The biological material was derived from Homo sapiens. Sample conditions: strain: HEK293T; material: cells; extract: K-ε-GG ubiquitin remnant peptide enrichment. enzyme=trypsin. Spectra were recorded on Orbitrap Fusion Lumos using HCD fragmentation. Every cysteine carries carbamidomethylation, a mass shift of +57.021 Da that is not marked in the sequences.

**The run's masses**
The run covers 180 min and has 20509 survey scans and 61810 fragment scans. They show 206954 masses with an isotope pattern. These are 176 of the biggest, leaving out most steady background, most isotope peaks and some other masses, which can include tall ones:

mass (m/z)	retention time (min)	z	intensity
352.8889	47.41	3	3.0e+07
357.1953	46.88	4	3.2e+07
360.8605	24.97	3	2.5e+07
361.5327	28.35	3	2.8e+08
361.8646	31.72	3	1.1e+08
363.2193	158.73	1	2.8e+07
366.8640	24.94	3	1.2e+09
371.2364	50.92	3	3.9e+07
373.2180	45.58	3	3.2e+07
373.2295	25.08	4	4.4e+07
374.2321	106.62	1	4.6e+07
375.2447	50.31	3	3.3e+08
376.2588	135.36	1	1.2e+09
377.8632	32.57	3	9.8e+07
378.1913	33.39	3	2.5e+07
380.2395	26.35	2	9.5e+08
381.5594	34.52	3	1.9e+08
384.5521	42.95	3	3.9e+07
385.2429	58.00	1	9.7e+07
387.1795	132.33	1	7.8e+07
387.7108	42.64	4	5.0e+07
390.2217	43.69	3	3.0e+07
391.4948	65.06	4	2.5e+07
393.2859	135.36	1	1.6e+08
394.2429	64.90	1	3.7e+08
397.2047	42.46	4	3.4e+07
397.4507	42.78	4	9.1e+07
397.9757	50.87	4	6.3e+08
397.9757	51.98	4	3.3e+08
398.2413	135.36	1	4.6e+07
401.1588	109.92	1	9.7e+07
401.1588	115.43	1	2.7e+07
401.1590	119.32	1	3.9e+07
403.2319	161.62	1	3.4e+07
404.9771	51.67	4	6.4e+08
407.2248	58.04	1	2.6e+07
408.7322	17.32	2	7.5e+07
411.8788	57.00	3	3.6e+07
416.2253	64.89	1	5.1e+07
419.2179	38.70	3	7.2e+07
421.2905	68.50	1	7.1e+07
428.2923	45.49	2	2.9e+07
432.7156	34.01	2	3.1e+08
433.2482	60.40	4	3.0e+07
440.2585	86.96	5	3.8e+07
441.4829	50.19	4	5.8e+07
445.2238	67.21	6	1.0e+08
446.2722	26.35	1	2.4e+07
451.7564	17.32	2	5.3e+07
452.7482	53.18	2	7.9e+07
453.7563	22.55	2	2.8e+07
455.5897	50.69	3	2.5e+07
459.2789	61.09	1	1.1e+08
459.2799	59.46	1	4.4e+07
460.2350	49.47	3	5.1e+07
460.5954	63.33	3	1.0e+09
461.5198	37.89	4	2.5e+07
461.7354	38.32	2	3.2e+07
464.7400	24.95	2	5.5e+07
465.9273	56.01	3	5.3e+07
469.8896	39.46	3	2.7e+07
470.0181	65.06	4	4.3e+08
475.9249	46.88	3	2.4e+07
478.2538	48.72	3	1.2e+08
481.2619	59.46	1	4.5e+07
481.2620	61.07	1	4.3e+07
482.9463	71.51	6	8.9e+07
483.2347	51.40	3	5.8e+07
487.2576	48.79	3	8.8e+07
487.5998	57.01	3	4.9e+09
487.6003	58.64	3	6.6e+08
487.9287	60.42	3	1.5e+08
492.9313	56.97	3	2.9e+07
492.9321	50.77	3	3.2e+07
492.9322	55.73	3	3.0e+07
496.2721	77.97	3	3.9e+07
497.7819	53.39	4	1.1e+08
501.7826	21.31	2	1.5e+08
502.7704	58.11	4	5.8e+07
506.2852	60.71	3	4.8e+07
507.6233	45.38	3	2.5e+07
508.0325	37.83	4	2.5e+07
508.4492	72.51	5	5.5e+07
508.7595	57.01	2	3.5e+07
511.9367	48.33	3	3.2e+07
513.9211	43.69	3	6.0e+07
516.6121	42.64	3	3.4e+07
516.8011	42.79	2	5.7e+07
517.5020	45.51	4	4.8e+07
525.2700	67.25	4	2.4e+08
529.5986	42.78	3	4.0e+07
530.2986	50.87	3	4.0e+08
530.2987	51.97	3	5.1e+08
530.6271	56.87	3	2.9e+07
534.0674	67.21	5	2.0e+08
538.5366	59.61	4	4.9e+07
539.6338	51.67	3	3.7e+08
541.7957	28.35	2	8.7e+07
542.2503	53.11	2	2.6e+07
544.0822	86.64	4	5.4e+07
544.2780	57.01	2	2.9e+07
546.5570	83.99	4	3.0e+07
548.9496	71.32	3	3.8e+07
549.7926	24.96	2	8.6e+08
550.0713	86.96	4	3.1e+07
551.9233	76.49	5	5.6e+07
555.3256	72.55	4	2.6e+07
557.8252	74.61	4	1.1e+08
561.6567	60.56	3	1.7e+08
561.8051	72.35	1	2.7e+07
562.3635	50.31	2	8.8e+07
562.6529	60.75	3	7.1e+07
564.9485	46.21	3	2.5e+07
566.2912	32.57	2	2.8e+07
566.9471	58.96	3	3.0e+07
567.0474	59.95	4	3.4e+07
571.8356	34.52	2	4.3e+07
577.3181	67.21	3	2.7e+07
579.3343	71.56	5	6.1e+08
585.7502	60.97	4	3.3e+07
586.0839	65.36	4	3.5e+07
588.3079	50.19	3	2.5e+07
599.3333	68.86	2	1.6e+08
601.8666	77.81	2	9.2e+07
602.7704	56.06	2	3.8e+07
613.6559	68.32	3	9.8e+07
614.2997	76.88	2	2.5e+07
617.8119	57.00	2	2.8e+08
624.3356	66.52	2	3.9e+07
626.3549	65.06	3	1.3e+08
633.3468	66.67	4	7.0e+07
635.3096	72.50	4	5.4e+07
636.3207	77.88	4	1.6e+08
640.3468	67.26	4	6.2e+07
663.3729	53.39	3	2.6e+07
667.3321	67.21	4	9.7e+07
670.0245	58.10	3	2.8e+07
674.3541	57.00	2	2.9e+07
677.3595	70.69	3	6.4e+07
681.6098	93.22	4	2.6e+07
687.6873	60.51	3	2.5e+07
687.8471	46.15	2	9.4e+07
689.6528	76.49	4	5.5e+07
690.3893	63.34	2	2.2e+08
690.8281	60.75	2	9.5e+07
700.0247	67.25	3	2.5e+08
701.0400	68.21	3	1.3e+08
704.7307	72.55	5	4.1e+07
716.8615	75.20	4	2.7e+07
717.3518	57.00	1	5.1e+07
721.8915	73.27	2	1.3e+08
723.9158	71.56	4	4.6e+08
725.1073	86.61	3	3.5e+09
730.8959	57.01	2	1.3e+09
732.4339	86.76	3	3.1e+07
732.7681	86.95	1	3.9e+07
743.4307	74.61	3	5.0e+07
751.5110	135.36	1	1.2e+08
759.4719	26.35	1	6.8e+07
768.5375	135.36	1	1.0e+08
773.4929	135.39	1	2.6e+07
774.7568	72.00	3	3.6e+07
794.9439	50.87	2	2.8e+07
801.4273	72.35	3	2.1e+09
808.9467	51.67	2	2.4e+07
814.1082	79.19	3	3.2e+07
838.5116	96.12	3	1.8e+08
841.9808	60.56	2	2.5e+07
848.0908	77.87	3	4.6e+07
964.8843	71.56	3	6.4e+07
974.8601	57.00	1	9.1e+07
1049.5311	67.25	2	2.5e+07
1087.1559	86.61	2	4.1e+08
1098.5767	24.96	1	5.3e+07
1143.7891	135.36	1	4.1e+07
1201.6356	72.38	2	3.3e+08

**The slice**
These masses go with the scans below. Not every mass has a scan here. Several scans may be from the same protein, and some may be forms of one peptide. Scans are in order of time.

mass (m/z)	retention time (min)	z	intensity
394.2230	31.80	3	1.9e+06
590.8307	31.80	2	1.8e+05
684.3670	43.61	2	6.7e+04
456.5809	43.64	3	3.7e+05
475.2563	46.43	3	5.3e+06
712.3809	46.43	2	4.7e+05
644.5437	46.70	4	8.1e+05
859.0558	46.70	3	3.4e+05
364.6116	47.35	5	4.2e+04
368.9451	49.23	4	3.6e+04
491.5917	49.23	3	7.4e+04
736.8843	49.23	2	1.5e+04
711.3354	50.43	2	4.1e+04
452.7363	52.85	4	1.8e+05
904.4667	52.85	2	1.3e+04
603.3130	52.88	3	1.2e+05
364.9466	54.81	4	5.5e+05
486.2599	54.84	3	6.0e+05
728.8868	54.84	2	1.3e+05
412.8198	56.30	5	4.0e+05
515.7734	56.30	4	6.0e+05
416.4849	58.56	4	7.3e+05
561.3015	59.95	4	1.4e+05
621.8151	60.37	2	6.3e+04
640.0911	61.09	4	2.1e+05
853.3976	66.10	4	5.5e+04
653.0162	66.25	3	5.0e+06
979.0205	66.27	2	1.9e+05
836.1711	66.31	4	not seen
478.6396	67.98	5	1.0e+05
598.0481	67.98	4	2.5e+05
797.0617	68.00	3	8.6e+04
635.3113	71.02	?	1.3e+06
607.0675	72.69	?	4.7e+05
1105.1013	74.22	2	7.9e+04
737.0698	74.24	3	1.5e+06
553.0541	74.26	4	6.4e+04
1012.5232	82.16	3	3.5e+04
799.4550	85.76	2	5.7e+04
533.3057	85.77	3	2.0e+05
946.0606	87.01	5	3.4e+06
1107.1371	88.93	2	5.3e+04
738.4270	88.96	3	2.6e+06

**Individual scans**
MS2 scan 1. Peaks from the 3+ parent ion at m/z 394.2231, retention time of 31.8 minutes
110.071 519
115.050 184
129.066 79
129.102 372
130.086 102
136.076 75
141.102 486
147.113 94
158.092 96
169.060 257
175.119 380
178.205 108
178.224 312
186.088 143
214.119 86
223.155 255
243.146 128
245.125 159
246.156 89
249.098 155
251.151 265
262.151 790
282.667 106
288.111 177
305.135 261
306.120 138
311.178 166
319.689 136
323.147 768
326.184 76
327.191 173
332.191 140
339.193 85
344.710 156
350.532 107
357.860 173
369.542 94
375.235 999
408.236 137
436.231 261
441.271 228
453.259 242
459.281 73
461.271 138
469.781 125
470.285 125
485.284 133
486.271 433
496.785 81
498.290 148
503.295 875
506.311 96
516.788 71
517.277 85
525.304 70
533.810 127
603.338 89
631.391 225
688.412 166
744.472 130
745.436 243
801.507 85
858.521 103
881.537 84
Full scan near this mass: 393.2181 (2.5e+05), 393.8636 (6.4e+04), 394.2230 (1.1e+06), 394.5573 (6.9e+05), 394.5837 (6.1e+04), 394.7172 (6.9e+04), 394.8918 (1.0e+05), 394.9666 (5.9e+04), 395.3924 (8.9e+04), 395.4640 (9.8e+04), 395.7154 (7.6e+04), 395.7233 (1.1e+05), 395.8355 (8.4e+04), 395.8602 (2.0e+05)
Call: GQHIK(+114.04)QLSR
Chance of being right: 0.99
From: Insulin-like growth factor 2 mRNA-binding protein 1 (IGF2BP1, Q9NZI8) (or a close relative)
Ion assignments: 110.071 H immonium | 158.092 a2 | 169.060 b2-NH3 | 175.119 y1 | 186.088 b2 | 223.155 HI-CO internal | 243.146 y4-H2O++ | 245.125 y2-NH3 | 251.151 HI internal | 262.151 y2 | 305.135 b3-H2O | 306.120 b3-NH3 | 323.147 b3 | 375.235 y3 | 408.236 a4 | 436.231 b4 | 485.284 y4-H2O | 486.271 y4-NH3 | 498.290 y7++ | 503.295 y4 | 745.436 y5 | 858.521 y6

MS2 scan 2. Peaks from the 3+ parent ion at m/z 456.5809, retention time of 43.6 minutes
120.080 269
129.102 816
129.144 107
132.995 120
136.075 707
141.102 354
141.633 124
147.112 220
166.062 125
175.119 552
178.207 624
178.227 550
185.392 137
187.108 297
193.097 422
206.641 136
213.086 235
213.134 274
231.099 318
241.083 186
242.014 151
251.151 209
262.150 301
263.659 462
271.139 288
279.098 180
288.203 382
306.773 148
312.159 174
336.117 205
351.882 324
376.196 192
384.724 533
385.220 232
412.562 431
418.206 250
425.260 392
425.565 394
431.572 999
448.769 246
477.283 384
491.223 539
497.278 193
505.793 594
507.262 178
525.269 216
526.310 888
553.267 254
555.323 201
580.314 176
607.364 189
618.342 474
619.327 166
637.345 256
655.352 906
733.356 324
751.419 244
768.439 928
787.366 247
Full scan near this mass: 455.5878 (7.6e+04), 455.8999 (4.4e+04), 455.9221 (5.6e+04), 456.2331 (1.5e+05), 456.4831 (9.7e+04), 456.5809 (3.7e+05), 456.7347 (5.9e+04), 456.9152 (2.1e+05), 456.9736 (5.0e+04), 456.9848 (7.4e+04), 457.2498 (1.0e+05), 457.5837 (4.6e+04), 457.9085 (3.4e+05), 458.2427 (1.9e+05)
Call: EEVK(+114.04)LETHIR
Chance of being right: 0.99
From: Insulin-like growth factor 2 mRNA-binding protein 1 (IGF2BP1, Q9NZI8)
Ion assignments: 175.119 y1 | 213.134 y3++ | 231.099 a2 | 241.083 b2-H2O | 263.659 y4++ | 288.203 y2 | 384.724 y6++ | 425.260 y3 | 497.278 y7-NH3++ | 505.793 y7++ | 526.310 y4 | 555.323 y8++ | 637.345 y5-H2O | 655.352 y5 | 751.419 y6-NH3 | 768.439 y6

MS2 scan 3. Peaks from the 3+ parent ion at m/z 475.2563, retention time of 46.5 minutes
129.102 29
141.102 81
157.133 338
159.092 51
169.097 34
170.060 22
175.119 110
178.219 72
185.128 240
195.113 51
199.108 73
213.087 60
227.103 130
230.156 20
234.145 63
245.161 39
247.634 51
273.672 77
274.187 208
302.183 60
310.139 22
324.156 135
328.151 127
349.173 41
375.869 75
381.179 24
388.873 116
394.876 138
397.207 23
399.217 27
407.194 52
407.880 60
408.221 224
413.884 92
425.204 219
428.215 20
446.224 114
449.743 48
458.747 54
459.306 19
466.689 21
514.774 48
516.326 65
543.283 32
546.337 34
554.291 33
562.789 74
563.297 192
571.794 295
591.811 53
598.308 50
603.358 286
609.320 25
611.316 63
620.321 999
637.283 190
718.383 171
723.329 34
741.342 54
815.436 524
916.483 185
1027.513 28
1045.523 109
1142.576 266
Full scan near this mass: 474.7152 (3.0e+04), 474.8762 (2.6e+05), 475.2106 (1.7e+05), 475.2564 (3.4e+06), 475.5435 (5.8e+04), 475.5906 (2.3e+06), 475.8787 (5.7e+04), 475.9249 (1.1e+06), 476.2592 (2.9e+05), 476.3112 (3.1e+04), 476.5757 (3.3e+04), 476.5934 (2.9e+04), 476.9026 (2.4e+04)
Call: IAPPETPDSK(+114.04)VR
Chance of being right: 0.99
From: Insulin-like growth factor 2 mRNA-binding protein 1 (IGF2BP1, Q9NZI8)
Ion assignments: 141.102 AP-CO internal | 157.133 a2 | 169.097 AP internal | 175.119 y1 | 185.128 b2 | 195.113 PP internal | 199.108 TP internal | 213.087 PD internal | 227.103 PE internal | 274.187 y2 | 302.183 y4++ | 310.139 PET-H2O internal | 324.156 PPE internal | 328.151 PET internal | 399.217 y6-H2O++ | 408.221 y6++ | 413.884 y10+++ | 425.204 PPET internal | 449.743 y7-H2O++ | 458.747 y7++ | 516.326 y3 | 562.789 y9-H2O++ | 571.794 y9++ | 603.358 y4 | 609.320 b6 | 611.316 y10-H2O++ | 620.321 y10++ | 637.283 PPETPD internal | 718.383 y5 | 815.436 y6 | 916.483 y7 | 1027.513 y8-H2O | 1045.523 y8 | 1142.576 y9

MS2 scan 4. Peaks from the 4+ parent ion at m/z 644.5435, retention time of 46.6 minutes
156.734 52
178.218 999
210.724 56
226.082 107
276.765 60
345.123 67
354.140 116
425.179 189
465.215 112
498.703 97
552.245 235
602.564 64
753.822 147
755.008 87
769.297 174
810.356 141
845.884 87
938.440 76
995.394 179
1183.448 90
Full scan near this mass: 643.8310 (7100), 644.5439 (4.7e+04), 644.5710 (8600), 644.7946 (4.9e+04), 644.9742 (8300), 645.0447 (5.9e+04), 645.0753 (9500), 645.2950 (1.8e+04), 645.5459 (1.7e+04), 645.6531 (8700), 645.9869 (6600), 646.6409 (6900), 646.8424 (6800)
Call: ENAGAAEK(+114.04)AISVHSTPEGCSSACK
Chance of being right: 0.90
From: Insulin-like growth factor 2 mRNA-binding protein 1 (IGF2BP1, Q9NZI8)
Ion assignments: 226.082 b2-H2O | 354.140 b4-H2O | 425.179 b5-H2O | 465.215 y4 | 552.245 y5 | 753.822 y14++ | 769.297 y7 | 810.356 y15++ | 845.884 y16++ | 938.440 b9-H2O | 995.394 y9

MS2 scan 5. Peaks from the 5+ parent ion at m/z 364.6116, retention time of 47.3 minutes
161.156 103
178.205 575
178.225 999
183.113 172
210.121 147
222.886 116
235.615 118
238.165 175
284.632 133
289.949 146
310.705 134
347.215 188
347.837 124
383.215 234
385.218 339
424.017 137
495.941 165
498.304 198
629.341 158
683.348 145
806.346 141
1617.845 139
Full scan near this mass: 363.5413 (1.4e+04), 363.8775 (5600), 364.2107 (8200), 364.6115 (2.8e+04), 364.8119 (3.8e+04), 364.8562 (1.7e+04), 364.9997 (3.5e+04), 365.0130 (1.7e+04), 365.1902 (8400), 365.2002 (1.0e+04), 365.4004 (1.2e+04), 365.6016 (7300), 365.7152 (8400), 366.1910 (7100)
Call: IRDILAQVK(+114.04)QQHQK
Chance of being right: 0.50
Runners-up: IRDILAQVKQQHQK(+114.04) [0.10]
The doubt is over which residue is modified.
From: Insulin-like growth factor 2 mRNA-binding protein 1 (IGF2BP1, Q9NZI8), if the peptide is right
Ion assignments, taking the likeliest candidate: 385.218 b3 | 498.304 b4

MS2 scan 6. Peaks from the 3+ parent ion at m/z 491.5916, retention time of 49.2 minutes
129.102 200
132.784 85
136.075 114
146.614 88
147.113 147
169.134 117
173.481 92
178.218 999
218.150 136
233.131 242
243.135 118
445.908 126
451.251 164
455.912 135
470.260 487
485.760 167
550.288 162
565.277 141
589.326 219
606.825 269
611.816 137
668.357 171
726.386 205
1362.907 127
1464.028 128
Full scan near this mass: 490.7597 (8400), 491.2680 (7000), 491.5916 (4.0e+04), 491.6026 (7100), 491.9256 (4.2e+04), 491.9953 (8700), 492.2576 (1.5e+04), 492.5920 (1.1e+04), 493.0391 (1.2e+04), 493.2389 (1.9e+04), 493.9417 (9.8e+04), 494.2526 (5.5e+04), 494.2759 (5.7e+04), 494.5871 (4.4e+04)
Call: M(+15.99)ILEIMHK(+114.04)EAK
Chance of being right: 0.99
From: Insulin-like growth factor 2 mRNA-binding protein 1 (IGF2BP1, Q9NZI8)
Ion assignments: 129.102 y1-H2O | 147.113 y1 | 218.150 y2 | 233.131 a2 | 470.260 parent-CH4SO+++ | 485.760 y7++ | 550.288 y8++ | 589.326 y4 | 606.825 y9++ | 726.386 y5

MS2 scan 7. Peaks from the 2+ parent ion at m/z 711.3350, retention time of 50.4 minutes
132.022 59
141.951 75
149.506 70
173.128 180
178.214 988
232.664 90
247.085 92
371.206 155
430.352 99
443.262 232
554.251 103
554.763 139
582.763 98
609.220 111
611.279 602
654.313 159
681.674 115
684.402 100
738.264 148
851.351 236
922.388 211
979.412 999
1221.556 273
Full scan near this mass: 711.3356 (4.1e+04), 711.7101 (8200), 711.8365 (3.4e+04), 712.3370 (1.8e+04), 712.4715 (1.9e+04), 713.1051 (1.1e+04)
Call: TVK(+114.04)GAIENCCR
Chance of being right: 0.99
From: Insulin-like growth factor 2 mRNA-binding protein 1 (IGF2BP1, Q9NZI8)
Ion assignments: 173.128 a2 | 371.206 K(+114.04)GA internal | 443.262 b3 | 609.220 y4 | 611.279 y9++ | 684.402 b6 | 738.264 y5 | 851.351 y6 | 922.388 y7 | 979.412 y8 | 1221.556 y9

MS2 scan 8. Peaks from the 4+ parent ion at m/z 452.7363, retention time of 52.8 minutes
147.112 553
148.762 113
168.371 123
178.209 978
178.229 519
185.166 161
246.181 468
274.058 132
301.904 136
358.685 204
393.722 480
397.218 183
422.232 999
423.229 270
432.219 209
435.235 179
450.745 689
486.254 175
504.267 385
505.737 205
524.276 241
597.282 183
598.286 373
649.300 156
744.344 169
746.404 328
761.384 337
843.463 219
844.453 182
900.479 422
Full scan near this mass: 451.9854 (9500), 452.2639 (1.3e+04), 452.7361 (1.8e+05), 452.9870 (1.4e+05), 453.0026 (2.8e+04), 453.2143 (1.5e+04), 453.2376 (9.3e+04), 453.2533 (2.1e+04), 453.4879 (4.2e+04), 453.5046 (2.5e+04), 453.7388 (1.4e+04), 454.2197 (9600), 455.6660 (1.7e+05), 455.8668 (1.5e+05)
Call: LKEENFFGPK(+114.04)EEVK
Chance of being right: 0.99
From: Insulin-like growth factor 2 mRNA-binding protein 1 (IGF2BP1, Q9NZI8)
Ion assignments: 147.112 y1 | 246.181 y2 | 397.218 GPK(+114.04) internal | 422.232 y6++ | 450.745 y7++ | 486.254 y4-H2O | 504.267 y4 | 524.276 y8++ | 597.282 b5-NH3 | 598.286 PK(+114.04)EE internal | 746.404 y5 | 761.384 b6 | 843.463 y6 | 900.479 y7

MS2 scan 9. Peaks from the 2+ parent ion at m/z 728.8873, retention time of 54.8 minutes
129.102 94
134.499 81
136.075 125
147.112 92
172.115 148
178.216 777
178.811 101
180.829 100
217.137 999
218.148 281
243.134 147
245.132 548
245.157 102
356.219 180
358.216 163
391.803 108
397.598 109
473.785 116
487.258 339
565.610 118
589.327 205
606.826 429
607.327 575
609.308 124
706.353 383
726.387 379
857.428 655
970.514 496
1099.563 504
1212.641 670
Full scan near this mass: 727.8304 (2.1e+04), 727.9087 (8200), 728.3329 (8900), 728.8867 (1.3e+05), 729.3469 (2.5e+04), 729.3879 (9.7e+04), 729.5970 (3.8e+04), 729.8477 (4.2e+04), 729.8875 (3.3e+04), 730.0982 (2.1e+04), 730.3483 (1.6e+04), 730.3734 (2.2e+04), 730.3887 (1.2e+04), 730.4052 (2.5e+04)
Compared with scan 6, this peptide measures about 15.99 Da lighter. Shared peaks include scan 6's y1, y2, y4, y5 and y9++.
Call: MILEIMHK(+114.04)EAK
Chance of being right: 0.99
From: Insulin-like growth factor 2 mRNA-binding protein 1 (IGF2BP1, Q9NZI8)
Ion assignments: 129.102 y1-H2O | 147.112 y1 | 217.137 a2 | 218.148 y2 | 243.134 LE internal | 245.132 b2 | 356.219 ILE internal | 358.216 b3 | 487.258 b4 | 589.327 y4 | 606.826 y9++ | 607.327 y9++ iso1 | 726.387 y5 | 857.428 y6 | 970.514 y7 | 1099.563 y8 | 1212.641 y9

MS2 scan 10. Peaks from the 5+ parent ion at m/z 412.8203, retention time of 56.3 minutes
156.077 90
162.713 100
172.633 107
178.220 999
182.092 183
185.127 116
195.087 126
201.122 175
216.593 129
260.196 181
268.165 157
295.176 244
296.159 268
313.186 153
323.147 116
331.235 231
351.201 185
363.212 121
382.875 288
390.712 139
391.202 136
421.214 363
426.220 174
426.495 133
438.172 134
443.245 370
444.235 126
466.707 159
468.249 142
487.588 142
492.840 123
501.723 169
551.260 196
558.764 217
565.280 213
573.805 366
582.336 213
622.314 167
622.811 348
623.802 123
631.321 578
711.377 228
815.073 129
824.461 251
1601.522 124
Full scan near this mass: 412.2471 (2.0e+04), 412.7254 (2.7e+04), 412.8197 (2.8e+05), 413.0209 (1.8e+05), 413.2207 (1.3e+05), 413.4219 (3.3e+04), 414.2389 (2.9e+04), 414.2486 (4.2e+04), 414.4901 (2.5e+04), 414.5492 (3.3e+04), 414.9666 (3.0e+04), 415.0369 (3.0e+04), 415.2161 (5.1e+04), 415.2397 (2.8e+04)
Call: QAIMK(+114.04)LN(+0.98)GHQLENHALK
Chance of being right: 0.90
From: Insulin-like growth factor 2 mRNA-binding protein 1 (IGF2BP1, Q9NZI8)
Ion assignments: 182.092 b2-H2O | 185.127 AI internal | 195.087 GH internal | 260.196 y2 | 295.176 b3-H2O | 296.159 b3-NH3 | 313.186 b3 | 323.147 GHQ internal | 331.235 y3 | 382.875 y10+++ | 421.214 y11+++ | 426.220 b4-H2O | 438.172 N(+0.98)GHQ internal | 468.249 y8-NH3++ | 573.805 y10++ | 582.336 y5 | 622.314 y11-H2O++ | 622.811 y11-NH3++ | 631.321 y11++ | 711.377 y6 | 824.461 y7

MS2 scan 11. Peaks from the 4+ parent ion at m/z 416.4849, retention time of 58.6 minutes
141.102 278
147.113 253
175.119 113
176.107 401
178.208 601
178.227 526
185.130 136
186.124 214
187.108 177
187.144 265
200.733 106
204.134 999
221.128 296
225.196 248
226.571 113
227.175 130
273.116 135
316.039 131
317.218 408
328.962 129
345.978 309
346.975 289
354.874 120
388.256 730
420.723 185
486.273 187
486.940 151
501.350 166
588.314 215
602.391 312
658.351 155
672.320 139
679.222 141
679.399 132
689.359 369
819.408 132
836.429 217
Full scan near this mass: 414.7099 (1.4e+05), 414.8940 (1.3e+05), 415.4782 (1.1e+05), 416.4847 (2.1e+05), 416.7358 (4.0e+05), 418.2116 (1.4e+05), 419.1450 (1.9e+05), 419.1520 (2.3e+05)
Call: FTLRDEGK(+114.04)TIAIGK
Chance of being right: 0.99
From: Eukaryotic peptide chain release factor GTP-binding subunit ERF3A (GSPT1, P15170) (or a close relative)
Ion assignments: 147.113 y1 | 186.124 y2-H2O | 187.108 y2-NH3 | 204.134 y2 | 221.128 a2 | 317.218 y3 | 388.256 y4 | 501.350 y5 | 602.391 y6 | 819.408 b7

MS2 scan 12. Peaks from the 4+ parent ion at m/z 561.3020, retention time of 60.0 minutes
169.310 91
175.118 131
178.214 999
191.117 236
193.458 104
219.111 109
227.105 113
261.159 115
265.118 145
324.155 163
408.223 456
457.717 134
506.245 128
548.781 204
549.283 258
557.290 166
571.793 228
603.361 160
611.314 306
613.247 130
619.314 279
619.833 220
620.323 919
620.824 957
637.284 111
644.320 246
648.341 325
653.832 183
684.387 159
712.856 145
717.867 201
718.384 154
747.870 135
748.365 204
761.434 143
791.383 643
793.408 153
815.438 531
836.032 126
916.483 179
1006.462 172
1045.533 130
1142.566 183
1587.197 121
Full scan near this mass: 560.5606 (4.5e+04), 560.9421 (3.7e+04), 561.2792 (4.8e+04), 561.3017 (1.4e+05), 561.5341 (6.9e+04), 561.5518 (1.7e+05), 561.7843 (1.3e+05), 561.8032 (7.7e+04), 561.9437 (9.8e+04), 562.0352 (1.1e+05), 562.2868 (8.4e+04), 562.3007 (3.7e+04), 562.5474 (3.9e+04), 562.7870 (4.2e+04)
Against scan 3, this peptide measures about 818.43 Da heavier. Shared peaks include scan 3's y5, y6, y6++, y7, y8, y9, y9++ and y10++.
Call: FASASIK(+114.04)IAPPETPDSK(+114.04)VR
Chance of being right: 0.80
From: Insulin-like growth factor 2 mRNA-binding protein 1 (IGF2BP1, Q9NZI8), if the peptide is right
Ion assignments: 175.118 y1 | 191.117 a2 | 219.111 b2 | 324.155 PPE internal | 408.223 y6++ | 571.793 y9++ | 603.361 y4 | 611.314 y10-H2O++ | 620.323 y10++ | 620.824 y10++ iso1 | 637.284 PPETPD internal | 718.384 y5 | 815.438 y6 | 916.483 y7 | 1045.533 y8 | 1142.566 y9

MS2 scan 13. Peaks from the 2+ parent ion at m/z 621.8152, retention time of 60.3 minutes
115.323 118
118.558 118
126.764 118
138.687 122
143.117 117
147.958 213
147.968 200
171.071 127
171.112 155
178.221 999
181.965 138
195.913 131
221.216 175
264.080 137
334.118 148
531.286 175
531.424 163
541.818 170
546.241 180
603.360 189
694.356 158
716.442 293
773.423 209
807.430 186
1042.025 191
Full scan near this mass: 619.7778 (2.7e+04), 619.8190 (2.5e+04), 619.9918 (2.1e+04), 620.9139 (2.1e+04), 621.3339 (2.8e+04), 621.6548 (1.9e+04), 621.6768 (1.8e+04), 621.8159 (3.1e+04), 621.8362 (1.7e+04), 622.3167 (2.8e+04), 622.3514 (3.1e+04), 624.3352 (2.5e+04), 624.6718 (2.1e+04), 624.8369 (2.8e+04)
Call: VAYQSYERAR
Chance of being right: 0.60
From: Transmembrane and coiled-coil domains protein 2 (TMCC2, O75069), if the peptide is right
Ion assignments: 143.117 a2 | 171.112 b2 | 694.356 y5

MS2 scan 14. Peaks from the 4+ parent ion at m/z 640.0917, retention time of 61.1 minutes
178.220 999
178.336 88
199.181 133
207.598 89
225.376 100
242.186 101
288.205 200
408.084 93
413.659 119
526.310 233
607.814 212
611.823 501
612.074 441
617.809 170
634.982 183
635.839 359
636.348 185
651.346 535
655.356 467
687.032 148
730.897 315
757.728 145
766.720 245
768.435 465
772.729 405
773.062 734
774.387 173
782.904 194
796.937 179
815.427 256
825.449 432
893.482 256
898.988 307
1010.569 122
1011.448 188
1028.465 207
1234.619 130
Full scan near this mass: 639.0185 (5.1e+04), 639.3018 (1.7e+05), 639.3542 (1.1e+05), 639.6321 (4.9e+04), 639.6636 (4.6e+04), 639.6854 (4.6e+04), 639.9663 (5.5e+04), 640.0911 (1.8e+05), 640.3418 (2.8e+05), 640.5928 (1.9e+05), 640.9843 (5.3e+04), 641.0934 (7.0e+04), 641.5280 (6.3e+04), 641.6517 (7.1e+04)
Compared with scan 8, this peptide measures about 749.42 Da heavier. Moved by the same mass, divided by the ion's charge: that scan's y6++ to 796.937 (y12++ here), y7++ to 825.449 (y13++ here), y8++ to 898.988 (y14++ here).
Call: LKEENFFGPKEEVK(+114.04)LETHIR
Chance of being right: 0.95
From: Insulin-like growth factor 2 mRNA-binding protein 1 (IGF2BP1, Q9NZI8)
Ion assignments: 242.186 b2 | 288.205 y2 | 526.310 y4 | 611.823 y19++++ | 612.074 y19++++ iso1 | 635.839 parent-NH3++++ | 655.356 y5 | 768.435 y6 | 772.729 y18+++ | 773.062 y18+++ iso1 | 774.387 b13++ | 796.937 y12++ | 815.427 y19+++ | 825.449 y13++ | 898.988 y14++ | 1010.569 y7

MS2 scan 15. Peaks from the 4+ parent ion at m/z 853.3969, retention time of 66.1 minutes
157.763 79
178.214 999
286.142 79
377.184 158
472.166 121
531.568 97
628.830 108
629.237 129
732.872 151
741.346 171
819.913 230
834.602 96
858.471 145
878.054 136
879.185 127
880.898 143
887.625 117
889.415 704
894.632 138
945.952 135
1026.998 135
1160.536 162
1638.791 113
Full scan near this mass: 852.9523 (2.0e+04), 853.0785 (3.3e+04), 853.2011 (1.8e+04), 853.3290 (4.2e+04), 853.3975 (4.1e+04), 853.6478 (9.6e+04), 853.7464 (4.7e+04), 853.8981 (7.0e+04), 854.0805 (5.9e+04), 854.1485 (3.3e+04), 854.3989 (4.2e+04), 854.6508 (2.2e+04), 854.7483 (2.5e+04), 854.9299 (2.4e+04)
Call: (+42.01)-AEEQEFTQLCK(+114.04)LPAQPSHPHCVNNTYR
Chance of being right: 0.60
From: Kelch-like protein 22 (KLHL22, Q53GT1), if the peptide is right
Ion assignments: 377.184 FTQ internal | 629.237 b5 | 741.346 y12++ | 880.898 y15-NH3++ | 889.415 y15++ | 945.952 y16++ | 1160.536 y9

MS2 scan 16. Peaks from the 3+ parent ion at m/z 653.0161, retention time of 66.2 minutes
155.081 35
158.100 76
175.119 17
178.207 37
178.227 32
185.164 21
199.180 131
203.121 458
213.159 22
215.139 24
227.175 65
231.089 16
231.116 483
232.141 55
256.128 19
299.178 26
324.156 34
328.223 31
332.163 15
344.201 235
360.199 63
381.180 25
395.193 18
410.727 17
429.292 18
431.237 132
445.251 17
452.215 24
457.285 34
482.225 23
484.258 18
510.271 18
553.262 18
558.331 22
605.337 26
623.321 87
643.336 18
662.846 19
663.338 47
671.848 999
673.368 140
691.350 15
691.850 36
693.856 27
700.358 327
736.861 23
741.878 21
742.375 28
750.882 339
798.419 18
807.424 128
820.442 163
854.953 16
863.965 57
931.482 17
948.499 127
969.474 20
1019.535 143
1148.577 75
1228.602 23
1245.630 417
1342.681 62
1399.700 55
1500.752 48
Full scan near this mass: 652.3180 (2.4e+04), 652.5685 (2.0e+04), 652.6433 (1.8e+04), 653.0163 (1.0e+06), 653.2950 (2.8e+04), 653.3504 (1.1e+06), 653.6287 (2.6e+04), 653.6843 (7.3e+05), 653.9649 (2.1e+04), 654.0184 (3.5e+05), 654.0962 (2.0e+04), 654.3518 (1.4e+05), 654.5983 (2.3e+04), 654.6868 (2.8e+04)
Call: MVIITGPPEAQFK(+114.04)AQGR
Chance of being right: 0.99
From: Insulin-like growth factor 2 mRNA-binding protein 1 (IGF2BP1, Q9NZI8) (or a close relative)
Ion assignments: 155.081 GP internal | 175.119 y1 | 185.164 VI-CO internal | 199.180 II-CO internal | 203.121 a2 | 213.159 VI internal | 215.139 IT internal | 227.175 II internal | 231.116 b2 | 232.141 y2 | 256.128 TGP internal | 324.156 PPE internal | 328.223 IIT internal | 344.201 b3 | 360.199 y3 | 381.180 GPPE internal | 395.193 PPEA internal | 410.727 y6++ | 429.292 a4 | 431.237 y4 | 457.285 b4 | 510.271 y8++ | 558.331 b5 | 623.321 y10++ | 662.846 y11-H2O++ | 663.338 y11-NH3++ | 671.848 y11++ | 673.368 y5 | 691.350 y12-H2O++ | 691.850 y12-NH3++ | 700.358 y12++ | 741.878 y13-H2O++ | 742.375 y13-NH3++ | 750.882 y13++ | 798.419 y14-H2O++ | 807.424 y14++ | 820.442 y6 | 863.965 y15++ | 931.482 y7-NH3 | 948.499 y7 | 1019.535 y8 | 1148.577 y9 | 1228.602 y10-NH3 | 1245.630 y10 | 1342.681 y11 | 1399.700 y12 | 1500.752 y13

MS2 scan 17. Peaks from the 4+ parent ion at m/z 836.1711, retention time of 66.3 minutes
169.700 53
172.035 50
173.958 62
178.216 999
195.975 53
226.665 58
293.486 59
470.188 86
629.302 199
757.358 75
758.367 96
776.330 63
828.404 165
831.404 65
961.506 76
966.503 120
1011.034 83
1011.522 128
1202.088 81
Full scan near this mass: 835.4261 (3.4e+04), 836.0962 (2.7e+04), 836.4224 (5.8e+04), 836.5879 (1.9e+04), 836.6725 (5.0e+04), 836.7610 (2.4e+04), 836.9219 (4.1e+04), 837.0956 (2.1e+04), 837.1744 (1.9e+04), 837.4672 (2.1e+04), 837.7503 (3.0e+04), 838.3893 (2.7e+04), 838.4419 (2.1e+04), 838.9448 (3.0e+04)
Call: LNGHQLENHALK(+114.04)VSYIPDEQIAQGPENGR
Chance of being right: 0.60
From: Insulin-like growth factor 2 mRNA-binding protein 1 (IGF2BP1, Q9NZI8), if the peptide is right
Ion assignments: 470.188 PDEQ internal | 629.302 y6 | 757.358 y7 | 758.367 b19+++ | 828.404 y8 | 966.503 b16++

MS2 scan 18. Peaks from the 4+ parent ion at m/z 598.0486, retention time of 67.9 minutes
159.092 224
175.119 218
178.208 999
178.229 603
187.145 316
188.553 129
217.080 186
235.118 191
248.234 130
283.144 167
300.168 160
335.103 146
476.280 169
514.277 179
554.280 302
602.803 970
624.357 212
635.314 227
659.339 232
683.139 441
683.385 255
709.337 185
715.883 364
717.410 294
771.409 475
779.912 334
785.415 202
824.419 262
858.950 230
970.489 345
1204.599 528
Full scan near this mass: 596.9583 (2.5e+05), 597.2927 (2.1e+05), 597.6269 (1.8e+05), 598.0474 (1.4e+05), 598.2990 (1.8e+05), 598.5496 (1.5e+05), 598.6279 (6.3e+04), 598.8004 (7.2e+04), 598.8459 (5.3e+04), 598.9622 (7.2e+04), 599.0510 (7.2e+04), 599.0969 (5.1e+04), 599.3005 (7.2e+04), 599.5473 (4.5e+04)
Call: LWDEESAQLLPHWK(+114.04)ETHR
Chance of being right: 0.99
From: Protein phosphatase Slingshot homolog 3 (SSH3, Q8TE77)
Ion assignments: 159.092 W immonium | 175.119 y1 | 217.080 ES internal | 235.118 PH internal | 300.168 b2 | 554.280 y7++ | 602.803 y8++ | 659.339 y9++ | 715.883 y10++ | 771.409 y11-NH3++ | 779.912 y11++ | 858.950 y13++ | 970.489 y6 | 1204.599 y8

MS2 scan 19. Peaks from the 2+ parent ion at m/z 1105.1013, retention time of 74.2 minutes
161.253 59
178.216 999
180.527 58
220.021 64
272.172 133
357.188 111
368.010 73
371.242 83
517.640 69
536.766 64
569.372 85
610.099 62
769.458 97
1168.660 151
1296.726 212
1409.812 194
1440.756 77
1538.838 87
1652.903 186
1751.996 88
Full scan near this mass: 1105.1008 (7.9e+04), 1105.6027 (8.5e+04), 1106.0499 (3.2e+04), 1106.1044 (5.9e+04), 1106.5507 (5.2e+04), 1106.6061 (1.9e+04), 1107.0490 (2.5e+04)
Call: GGK(+114.04)TVNELQNLTAAEVVVPR
Chance of being right: 0.99
From: Insulin-like growth factor 2 mRNA-binding protein 1 (IGF2BP1, Q9NZI8)
Ion assignments: 272.172 y2 | 357.188 b3 | 371.242 y3 | 569.372 y5 | 769.458 y7 | 1168.660 y11 | 1296.726 y12 | 1409.812 y13 | 1440.756 b13 | 1538.838 y14 | 1652.903 y15 | 1751.996 y16

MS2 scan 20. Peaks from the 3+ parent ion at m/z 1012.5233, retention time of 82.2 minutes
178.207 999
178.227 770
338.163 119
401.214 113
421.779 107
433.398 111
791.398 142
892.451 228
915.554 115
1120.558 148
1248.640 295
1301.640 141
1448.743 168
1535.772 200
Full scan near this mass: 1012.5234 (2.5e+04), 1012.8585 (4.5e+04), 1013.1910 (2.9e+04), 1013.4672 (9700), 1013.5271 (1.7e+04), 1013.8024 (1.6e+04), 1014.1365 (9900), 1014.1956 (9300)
Call: KVEQDTETK(+114.04)ITISSLQDLTLYNPER
Chance of being right: 0.65
Runners-up: K(+114.04)VEQDTETKITISSLQDLTLYNPER [0.25]
The doubt is over which residue is modified.
From: Insulin-like growth factor 2 mRNA-binding protein 1 (IGF2BP1, Q9NZI8)
Ion assignments, taking the likeliest candidate: 401.214 y3 | 791.398 y6 | 892.451 y7 | 1120.558 y9 | 1248.640 y10 | 1448.743 y12 | 1535.772 y13

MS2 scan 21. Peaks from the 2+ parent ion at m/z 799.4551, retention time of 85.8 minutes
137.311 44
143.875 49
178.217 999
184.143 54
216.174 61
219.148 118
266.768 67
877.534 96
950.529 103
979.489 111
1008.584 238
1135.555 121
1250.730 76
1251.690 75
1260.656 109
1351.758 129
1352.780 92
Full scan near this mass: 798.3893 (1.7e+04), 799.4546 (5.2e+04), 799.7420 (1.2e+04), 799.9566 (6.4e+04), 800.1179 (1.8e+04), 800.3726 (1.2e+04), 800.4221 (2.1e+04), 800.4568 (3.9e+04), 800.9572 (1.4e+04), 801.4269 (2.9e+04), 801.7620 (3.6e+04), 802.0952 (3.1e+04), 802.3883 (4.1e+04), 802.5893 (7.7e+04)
Call: FVTK(+114.04)MYDLLLLK
Chance of being right: 0.90
From: Transient receptor potential cation channel subfamily V member 4 (TRPV4, Q9HBA0)
Ion assignments: 219.148 a2 | 877.534 y7 | 1008.584 y8 | 1250.730 y9 | 1351.758 y10

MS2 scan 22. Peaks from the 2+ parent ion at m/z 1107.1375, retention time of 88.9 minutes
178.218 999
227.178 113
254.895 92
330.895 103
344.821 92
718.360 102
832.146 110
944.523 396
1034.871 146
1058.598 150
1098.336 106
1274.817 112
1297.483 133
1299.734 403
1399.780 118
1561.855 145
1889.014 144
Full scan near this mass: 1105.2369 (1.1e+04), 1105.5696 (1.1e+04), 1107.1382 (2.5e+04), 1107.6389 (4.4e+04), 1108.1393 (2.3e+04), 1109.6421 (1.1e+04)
Call: LLVPTQYVGAIIGK(+114.04)EGATIR
Chance of being right: 0.90
From: Insulin-like growth factor 2 mRNA-binding protein 1 (IGF2BP1, Q9NZI8)
Ion assignments: 227.178 b2 | 944.523 y17++ | 1058.598 y9 | 1299.734 y12 | 1561.855 y14

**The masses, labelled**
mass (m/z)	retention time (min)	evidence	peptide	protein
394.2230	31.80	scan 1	GQHIK(+114.04)QLSR	IGF2BP1 (or a close relative)
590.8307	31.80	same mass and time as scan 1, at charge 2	GQHIK(+114.04)QLSR	IGF2BP1 (or a close relative)
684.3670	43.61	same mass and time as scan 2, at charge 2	EEVK(+114.04)LETHIR	IGF2BP1
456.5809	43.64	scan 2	EEVK(+114.04)LETHIR	IGF2BP1
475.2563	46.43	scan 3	IAPPETPDSK(+114.04)VR	IGF2BP1
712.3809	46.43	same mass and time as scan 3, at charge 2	IAPPETPDSK(+114.04)VR	IGF2BP1
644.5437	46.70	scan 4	ENAGAAEK(+114.04)AISVHSTPEGCSSACK	IGF2BP1
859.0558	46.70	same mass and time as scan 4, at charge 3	ENAGAAEK(+114.04)AISVHSTPEGCSSACK	IGF2BP1
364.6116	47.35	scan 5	IRDILAQVK(+114.04)QQHQK (uncertain)	IGF2BP1, if the peptide is right
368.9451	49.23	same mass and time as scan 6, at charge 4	M(+15.99)ILEIMHK(+114.04)EAK	IGF2BP1
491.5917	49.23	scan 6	M(+15.99)ILEIMHK(+114.04)EAK	IGF2BP1
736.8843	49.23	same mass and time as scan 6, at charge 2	M(+15.99)ILEIMHK(+114.04)EAK	IGF2BP1
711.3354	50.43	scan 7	TVK(+114.04)GAIENCCR	IGF2BP1
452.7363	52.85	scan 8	LKEENFFGPK(+114.04)EEVK	IGF2BP1
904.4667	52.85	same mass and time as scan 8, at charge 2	LKEENFFGPK(+114.04)EEVK	IGF2BP1
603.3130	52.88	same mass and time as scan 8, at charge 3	LKEENFFGPK(+114.04)EEVK	IGF2BP1
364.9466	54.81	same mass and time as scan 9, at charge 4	MILEIMHK(+114.04)EAK	IGF2BP1
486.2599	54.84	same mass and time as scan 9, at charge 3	MILEIMHK(+114.04)EAK	IGF2BP1
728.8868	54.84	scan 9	MILEIMHK(+114.04)EAK	IGF2BP1
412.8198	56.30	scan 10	QAIMK(+114.04)LN(+0.98)GHQLENHALK	IGF2BP1
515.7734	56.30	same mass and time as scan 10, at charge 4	QAIMK(+114.04)LN(+0.98)GHQLENHALK	IGF2BP1
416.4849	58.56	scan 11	FTLRDEGK(+114.04)TIAIGK	GSPT1 (or a close relative)
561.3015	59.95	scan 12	FASASIK(+114.04)IAPPETPDSK(+114.04)VR (uncertain)	IGF2BP1, if the peptide is right
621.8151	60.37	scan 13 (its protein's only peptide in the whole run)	VAYQSYERAR (uncertain)	TMCC2, if the peptide is right (rests on one peptide)
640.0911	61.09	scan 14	LKEENFFGPKEEVK(+114.04)LETHIR	IGF2BP1
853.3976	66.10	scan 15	(+42.01)-AEEQEFTQLCK(+114.04)LPAQPSHPHCVNNTYR (uncertain)	KLHL22, if the peptide is right
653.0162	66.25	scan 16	MVIITGPPEAQFK(+114.04)AQGR	IGF2BP1 (or a close relative)
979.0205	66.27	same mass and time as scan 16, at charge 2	MVIITGPPEAQFK(+114.04)AQGR	IGF2BP1 (or a close relative)
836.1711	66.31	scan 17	LNGHQLENHALK(+114.04)VSYIPDEQIAQGPENGR (uncertain)	IGF2BP1, if the peptide is right
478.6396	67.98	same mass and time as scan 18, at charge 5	LWDEESAQLLPHWK(+114.04)ETHR	SSH3
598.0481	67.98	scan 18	LWDEESAQLLPHWK(+114.04)ETHR	SSH3
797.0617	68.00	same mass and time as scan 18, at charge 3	LWDEESAQLLPHWK(+114.04)ETHR	SSH3
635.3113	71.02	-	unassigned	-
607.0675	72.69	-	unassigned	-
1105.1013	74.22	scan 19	GGK(+114.04)TVNELQNLTAAEVVVPR	IGF2BP1
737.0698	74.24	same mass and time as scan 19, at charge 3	GGK(+114.04)TVNELQNLTAAEVVVPR	IGF2BP1
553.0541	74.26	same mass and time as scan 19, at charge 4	GGK(+114.04)TVNELQNLTAAEVVVPR	IGF2BP1
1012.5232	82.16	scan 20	KVEQDTETK(+114.04)ITISSLQDLTLYNPER (site uncertain)	IGF2BP1
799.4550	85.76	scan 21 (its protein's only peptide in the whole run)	FVTK(+114.04)MYDLLLLK	TRPV4 (rests on one peptide)
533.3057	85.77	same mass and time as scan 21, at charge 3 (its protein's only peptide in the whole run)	FVTK(+114.04)MYDLLLLK	TRPV4 (rests on one peptide)
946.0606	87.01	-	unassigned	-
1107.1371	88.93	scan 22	LLVPTQYVGAIIGK(+114.04)EGATIR	IGF2BP1
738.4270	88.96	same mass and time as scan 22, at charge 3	LLVPTQYVGAIIGK(+114.04)EGATIR	IGF2BP1

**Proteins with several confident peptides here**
- Scans 1, 2, 3, 4, 6, 7, 8, 9, 10, 14, 16, 19, 20 and 22: 13 peptides of Insulin-like growth factor 2 mRNA-binding protein 1 (IGF2BP1, Q9NZI8). These scans cover residues 134-150, 200-219, 235-269, 301-325, 328-338, 425-433, 441-469, 474-493 and 506-525 of its 577 residues. 2 of the peptides could also come from a close relative. Scans 5, 12 and 17 may belong here too.